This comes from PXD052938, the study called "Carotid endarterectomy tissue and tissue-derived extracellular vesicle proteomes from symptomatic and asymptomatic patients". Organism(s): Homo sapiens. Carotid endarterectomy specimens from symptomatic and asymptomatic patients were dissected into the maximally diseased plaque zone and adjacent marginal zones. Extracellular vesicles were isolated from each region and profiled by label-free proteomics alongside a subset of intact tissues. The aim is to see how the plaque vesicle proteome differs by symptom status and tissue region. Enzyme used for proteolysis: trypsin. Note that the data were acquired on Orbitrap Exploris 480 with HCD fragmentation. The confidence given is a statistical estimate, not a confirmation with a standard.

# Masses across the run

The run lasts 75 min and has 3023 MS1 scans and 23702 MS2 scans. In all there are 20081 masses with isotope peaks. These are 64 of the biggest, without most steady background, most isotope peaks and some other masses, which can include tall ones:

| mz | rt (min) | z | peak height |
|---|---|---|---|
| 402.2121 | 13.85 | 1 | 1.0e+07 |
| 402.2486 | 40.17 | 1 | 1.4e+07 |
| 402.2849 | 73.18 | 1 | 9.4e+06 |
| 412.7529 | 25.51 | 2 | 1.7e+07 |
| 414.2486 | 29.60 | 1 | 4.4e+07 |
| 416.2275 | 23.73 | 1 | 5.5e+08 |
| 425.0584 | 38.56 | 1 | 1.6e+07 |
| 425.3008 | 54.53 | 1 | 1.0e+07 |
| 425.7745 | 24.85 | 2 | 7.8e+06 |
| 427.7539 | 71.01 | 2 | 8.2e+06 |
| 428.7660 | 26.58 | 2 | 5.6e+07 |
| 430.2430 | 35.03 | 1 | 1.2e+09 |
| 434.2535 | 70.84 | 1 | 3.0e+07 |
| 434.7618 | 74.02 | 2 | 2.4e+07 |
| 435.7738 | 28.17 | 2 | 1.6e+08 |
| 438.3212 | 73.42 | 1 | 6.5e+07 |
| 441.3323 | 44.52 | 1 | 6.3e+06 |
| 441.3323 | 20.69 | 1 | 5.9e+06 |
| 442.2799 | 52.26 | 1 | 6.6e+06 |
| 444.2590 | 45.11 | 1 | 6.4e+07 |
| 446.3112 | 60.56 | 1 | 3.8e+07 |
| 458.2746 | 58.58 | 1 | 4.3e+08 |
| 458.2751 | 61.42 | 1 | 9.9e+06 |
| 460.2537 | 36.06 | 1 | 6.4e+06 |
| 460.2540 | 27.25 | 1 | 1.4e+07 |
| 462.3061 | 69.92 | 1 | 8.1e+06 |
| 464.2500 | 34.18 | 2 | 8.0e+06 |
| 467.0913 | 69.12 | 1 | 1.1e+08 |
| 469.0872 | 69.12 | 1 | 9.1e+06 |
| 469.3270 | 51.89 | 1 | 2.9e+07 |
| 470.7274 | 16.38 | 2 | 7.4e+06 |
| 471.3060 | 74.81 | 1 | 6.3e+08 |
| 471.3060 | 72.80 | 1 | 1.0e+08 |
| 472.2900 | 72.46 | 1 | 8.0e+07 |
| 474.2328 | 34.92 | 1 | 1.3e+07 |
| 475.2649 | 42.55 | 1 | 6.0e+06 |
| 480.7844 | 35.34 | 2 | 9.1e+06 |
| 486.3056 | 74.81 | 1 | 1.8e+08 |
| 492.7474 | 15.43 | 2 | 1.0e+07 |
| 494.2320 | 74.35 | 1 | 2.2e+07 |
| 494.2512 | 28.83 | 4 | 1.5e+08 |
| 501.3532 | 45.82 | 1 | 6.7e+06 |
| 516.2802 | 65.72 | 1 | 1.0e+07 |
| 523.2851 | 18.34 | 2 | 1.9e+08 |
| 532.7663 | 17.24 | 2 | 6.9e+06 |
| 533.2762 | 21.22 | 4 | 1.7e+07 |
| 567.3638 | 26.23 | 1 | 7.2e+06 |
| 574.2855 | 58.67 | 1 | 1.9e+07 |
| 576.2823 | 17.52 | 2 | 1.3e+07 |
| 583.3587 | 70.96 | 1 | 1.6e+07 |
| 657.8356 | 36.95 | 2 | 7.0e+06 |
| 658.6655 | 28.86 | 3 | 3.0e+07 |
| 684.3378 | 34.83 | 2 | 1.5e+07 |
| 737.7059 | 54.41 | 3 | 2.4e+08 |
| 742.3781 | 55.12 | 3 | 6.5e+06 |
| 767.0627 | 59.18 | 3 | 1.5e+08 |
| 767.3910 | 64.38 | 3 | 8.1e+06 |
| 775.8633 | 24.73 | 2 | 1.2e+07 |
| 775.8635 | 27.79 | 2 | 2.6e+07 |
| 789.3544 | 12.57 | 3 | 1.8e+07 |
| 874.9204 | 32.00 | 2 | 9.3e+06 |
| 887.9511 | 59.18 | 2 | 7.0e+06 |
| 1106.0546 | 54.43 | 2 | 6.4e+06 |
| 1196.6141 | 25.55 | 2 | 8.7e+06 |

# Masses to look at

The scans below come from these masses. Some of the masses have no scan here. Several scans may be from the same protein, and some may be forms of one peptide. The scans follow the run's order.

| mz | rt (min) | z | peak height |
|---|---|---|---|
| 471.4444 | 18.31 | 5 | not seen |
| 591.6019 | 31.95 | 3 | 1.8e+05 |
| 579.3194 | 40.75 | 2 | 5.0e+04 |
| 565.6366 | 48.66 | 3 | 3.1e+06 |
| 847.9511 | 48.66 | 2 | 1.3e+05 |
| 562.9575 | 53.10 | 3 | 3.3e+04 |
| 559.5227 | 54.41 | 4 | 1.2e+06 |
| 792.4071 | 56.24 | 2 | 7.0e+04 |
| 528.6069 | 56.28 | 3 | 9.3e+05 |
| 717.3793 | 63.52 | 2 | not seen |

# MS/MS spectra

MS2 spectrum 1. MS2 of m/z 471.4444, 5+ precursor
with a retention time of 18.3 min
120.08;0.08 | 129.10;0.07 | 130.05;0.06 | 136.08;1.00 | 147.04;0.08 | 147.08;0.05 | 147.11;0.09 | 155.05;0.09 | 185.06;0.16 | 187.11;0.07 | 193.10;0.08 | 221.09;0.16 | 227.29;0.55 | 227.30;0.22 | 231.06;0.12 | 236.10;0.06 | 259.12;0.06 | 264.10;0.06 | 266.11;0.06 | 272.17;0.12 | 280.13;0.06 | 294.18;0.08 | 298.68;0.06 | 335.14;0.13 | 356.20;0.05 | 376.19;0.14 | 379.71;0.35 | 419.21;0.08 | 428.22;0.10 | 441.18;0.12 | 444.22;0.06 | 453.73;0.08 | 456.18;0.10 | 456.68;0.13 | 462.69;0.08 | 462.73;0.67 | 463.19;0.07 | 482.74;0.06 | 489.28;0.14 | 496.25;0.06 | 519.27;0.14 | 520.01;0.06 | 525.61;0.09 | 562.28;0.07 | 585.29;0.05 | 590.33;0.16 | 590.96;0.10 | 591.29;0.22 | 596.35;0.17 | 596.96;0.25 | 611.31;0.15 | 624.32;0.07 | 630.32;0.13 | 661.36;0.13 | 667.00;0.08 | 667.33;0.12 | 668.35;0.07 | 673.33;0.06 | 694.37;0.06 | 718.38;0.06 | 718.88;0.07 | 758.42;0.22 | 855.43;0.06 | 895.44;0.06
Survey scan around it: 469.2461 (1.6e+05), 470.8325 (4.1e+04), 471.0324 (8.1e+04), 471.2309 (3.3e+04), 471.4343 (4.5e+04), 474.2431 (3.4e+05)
Call: EVFLPSTPGLGMHVEVKDPDGK via the M+1 peak (doubtful, 35%)
Annotated peaks: 120.08 (immonium F), 147.11 (y1), 187.11 (y2-NH3), 376.19 (b3), 379.71 (y7^2), 444.22 (y8^2), 489.28 (b4), 758.42 (y7)

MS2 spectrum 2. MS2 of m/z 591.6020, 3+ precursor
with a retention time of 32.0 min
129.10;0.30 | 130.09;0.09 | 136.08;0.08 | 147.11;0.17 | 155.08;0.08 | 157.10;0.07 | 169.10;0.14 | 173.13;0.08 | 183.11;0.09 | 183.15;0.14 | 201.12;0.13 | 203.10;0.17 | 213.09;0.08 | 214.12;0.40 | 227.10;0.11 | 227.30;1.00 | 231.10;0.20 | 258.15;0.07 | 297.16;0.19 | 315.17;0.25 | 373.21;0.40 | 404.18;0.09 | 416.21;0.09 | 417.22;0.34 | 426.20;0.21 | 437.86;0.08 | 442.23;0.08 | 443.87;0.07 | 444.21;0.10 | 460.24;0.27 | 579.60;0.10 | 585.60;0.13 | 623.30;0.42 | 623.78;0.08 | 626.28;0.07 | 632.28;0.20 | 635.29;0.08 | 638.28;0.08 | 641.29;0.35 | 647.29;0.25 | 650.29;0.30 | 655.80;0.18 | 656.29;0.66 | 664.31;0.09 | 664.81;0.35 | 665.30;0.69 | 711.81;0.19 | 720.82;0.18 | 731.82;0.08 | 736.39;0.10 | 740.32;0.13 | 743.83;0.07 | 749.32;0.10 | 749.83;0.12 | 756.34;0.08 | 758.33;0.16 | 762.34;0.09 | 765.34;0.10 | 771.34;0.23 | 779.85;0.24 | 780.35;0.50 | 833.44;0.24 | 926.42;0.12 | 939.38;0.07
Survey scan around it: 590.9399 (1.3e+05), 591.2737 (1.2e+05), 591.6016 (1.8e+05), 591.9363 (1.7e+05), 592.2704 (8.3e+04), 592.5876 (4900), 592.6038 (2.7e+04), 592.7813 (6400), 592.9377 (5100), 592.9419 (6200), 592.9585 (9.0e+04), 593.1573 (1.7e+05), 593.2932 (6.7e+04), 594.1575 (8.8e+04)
Call: unidentified

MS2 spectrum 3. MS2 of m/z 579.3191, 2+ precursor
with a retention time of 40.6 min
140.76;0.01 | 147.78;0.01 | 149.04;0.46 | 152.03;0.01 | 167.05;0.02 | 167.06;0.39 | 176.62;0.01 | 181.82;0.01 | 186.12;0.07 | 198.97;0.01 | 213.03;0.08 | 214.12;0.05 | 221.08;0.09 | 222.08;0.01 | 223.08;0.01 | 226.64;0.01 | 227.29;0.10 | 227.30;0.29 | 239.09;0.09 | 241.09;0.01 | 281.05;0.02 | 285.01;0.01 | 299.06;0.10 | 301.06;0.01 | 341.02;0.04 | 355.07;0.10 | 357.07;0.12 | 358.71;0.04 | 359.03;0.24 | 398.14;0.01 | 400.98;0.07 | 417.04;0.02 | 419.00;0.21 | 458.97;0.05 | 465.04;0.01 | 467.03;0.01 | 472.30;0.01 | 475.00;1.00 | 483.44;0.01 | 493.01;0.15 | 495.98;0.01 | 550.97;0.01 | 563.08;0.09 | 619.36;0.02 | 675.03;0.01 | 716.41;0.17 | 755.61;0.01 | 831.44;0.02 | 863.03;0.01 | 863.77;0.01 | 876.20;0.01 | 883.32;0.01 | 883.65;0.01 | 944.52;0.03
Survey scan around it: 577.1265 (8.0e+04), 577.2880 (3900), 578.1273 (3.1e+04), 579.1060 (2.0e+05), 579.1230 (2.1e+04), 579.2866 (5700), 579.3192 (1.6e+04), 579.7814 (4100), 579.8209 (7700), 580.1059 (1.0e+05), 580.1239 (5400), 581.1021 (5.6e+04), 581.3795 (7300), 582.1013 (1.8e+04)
Call: NVIDPPIYAR (fairly confident, 90%)
Annotated peaks: 186.12 (a2), 214.12 (b2), 358.71 (y6^2), 619.36 (y5), 716.41 (y6), 831.44 (y7), 944.52 (y8)

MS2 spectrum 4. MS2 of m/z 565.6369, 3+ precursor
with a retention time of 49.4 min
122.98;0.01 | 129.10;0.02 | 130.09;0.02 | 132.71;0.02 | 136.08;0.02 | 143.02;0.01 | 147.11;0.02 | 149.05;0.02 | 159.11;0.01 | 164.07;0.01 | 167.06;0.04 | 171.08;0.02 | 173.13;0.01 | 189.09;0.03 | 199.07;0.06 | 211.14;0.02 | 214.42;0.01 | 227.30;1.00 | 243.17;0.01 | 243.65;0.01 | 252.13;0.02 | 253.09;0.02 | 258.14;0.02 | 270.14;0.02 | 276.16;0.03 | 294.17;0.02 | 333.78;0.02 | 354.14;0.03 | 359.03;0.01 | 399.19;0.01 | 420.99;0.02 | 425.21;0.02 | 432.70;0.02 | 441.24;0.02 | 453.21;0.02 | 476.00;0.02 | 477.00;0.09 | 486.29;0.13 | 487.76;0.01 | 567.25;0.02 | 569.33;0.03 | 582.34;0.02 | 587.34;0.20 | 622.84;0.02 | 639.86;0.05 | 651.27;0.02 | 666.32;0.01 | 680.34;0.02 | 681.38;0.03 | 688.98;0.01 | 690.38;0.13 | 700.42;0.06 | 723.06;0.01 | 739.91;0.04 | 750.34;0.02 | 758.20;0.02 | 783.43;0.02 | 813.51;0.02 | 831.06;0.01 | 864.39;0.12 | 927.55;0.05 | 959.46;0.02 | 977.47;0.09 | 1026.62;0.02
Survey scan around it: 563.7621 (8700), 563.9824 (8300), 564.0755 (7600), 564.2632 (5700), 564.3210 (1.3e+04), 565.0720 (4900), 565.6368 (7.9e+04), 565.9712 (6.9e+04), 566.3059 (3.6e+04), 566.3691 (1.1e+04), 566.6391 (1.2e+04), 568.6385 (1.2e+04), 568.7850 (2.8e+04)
Call: ESVTDHVNLITPLEK (confident, 99%)
Annotated peaks: 129.10 (y1-H2O), 130.09 (y1-NH3), 147.11 (y1), 189.09 (a2), 199.07 (b2-H2O), 211.14 (int PL), 243.65 (y4^2), 253.09 (int DH), 258.14 (y2-H2O), 276.16 (y2), 294.17 (y5^2), 354.14 (int TDH), 399.19 (b4-H2O), 432.70 (b8-H2O^2), 441.24 (int TPLE), 453.21 (int VTDH), 486.29 (y4), 569.33 (y5-H2O), 582.34 (y10^2), 587.34 (y5), 639.86 (y11^2), 651.27 (b6-H2O), 681.38 (y12-H2O^2), 690.38 (y12^2), 700.42 (y6), 739.91 (y13^2), 750.34 (b7-H2O), 783.43 (y14^2), 813.51 (y7), 864.39 (b8-H2O), 927.55 (y8), 977.47 (b9-H2O), 1026.62 (y9)

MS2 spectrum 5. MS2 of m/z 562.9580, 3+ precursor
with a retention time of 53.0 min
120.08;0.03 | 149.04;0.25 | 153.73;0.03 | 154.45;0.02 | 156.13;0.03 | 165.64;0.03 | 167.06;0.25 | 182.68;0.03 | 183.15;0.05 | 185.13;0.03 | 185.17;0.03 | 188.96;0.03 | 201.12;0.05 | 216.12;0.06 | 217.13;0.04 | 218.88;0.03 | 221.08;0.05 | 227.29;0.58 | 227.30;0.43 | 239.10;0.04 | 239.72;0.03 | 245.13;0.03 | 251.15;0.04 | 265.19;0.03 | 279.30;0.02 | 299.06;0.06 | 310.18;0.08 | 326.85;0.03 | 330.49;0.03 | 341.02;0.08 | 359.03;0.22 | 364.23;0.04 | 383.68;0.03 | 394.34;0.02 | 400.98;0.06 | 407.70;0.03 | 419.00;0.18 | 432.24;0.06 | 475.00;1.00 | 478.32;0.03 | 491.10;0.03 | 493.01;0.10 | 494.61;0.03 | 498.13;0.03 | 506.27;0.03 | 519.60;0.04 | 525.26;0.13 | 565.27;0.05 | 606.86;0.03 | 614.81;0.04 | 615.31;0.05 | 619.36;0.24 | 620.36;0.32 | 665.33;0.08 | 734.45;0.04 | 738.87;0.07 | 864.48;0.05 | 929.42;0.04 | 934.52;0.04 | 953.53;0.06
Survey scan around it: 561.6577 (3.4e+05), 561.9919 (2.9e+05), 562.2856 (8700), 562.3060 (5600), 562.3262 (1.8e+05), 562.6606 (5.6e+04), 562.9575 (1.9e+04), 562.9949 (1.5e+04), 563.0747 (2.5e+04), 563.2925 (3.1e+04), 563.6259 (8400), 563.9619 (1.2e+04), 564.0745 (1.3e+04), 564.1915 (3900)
Call: IPFTVSLDNGHSFPR (fairly confident, 90%)
Annotated peaks: 120.08 (immonium F), 183.15 (a2), 245.13 (y4-NH3^2), 407.70 (y7^2), 506.27 (y4), 525.26 (y14^3), 565.27 (y10^2), 614.81 (y11^2), 615.31 (y11^2+i), 665.33 (y12^2), 738.87 (y13^2), 929.42 (y8)

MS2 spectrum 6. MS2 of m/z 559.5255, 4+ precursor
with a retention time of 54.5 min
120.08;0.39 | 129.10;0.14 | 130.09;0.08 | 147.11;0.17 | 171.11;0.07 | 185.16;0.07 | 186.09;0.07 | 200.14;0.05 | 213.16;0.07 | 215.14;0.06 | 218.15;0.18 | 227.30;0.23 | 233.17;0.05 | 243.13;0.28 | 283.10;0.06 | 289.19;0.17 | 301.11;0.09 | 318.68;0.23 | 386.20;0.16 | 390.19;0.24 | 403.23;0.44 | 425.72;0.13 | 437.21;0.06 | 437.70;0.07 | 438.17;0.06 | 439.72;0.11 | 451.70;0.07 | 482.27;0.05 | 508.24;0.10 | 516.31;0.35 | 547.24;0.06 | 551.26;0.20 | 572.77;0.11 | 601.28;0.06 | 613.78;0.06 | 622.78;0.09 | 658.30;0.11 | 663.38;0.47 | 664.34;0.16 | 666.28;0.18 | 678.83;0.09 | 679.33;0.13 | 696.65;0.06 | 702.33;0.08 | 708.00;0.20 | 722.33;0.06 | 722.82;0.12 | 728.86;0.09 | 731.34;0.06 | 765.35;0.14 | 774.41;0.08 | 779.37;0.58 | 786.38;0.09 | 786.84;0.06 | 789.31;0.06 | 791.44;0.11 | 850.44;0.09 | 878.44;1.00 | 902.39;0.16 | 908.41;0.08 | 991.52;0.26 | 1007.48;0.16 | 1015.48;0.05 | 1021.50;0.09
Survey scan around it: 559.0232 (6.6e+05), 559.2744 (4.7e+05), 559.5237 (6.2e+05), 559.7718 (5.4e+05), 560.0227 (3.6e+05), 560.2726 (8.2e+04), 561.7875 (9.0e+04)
Call: EDGTPKHIIQM[+15.9949]TGFKMEEK (fairly confident, 85%) / EDGTPKHIIQMTGFKM[+15.9949]EEK (doubtful, 5%)
The peaks do not settle the modification site.
Annotated peaks (best match): 120.08 (immonium F), 129.10 (y1-H2O), 130.09 (y1-NH3), 147.11 (y1), 439.72 (b8^2), 613.78 (y10-H2O^2), 622.78 (y10^2), 664.34 (y5), 679.33 (y11^2), 765.35 (b7), 786.38 (b14^2), 850.44 (a8), 878.44 (b8), 991.52 (b9)

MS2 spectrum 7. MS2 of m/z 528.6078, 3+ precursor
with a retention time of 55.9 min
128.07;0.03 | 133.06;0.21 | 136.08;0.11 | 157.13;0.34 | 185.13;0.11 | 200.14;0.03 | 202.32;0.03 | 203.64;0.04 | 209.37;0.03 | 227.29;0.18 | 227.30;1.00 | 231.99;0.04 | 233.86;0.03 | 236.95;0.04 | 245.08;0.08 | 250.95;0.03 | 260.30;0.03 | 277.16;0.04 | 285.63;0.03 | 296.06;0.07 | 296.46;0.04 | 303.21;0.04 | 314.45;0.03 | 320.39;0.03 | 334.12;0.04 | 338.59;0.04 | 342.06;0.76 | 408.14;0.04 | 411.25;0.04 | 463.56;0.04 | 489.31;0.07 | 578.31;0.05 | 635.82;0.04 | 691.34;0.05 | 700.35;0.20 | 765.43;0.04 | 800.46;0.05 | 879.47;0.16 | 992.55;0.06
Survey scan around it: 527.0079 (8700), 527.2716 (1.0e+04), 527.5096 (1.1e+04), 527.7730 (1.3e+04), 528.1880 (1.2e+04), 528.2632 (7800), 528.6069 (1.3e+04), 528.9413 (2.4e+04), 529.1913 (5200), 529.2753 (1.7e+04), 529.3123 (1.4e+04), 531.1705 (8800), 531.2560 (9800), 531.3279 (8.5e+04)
Call: AIEDYINEFSVRK (confident, 99%)
Annotated peaks: 136.08 (immonium Y), 157.13 (a2), 185.13 (b2), 303.21 (y2), 408.14 (int EDY), 489.31 (y4), 578.31 (y9^2), 635.82 (y10^2), 691.34 (y11-H2O^2), 700.35 (y11^2), 765.43 (y6), 879.47 (y7), 992.55 (y8)

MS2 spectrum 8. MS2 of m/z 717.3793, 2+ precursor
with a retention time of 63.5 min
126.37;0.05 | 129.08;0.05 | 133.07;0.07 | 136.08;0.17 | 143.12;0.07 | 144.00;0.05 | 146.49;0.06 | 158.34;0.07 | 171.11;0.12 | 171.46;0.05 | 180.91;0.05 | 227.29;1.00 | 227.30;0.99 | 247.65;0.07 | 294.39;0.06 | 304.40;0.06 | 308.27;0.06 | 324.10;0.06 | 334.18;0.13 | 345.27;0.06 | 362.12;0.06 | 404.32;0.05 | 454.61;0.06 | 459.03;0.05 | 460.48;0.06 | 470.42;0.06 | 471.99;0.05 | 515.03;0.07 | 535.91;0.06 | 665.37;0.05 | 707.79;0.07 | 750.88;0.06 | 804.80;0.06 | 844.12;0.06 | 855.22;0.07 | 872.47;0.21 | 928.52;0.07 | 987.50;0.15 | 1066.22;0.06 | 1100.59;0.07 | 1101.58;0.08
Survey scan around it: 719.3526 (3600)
Call: VAYLDPLELSEGK (fairly confident, 90%)
Annotated peaks: 136.08 (immonium Y), 143.12 (a2), 171.11 (b2), 334.18 (b3), 872.47 (y8), 987.50 (y9), 1100.59 (y10), 1101.58 (b10)

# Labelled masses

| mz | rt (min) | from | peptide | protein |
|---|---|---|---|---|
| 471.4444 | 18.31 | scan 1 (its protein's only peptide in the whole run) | EVFLPSTPGLGMHVEVKDPDGK via the M+1 peak (only a guess) | TMED4, if the peptide is right (rests on one peptide) |
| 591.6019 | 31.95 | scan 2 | unlabelled | - |
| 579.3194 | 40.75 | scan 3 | NVIDPPIYAR | EDIL3 |
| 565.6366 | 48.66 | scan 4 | ESVTDHVNLITPLEK | APCS |
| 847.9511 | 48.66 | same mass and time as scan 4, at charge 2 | ESVTDHVNLITPLEK | APCS |
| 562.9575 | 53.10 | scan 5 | IPFTVSLDNGHSFPR | SUSD2 |
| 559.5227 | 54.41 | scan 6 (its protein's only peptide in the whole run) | EDGTPKHIIQM[+15.9949]TGFKMEEK (site uncertain) | SLF1 (rests on one peptide) |
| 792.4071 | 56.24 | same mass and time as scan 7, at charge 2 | AIEDYINEFSVRK | C9 |
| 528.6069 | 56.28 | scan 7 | AIEDYINEFSVRK | C9 |
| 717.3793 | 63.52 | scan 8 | VAYLDPLELSEGK | BCAM |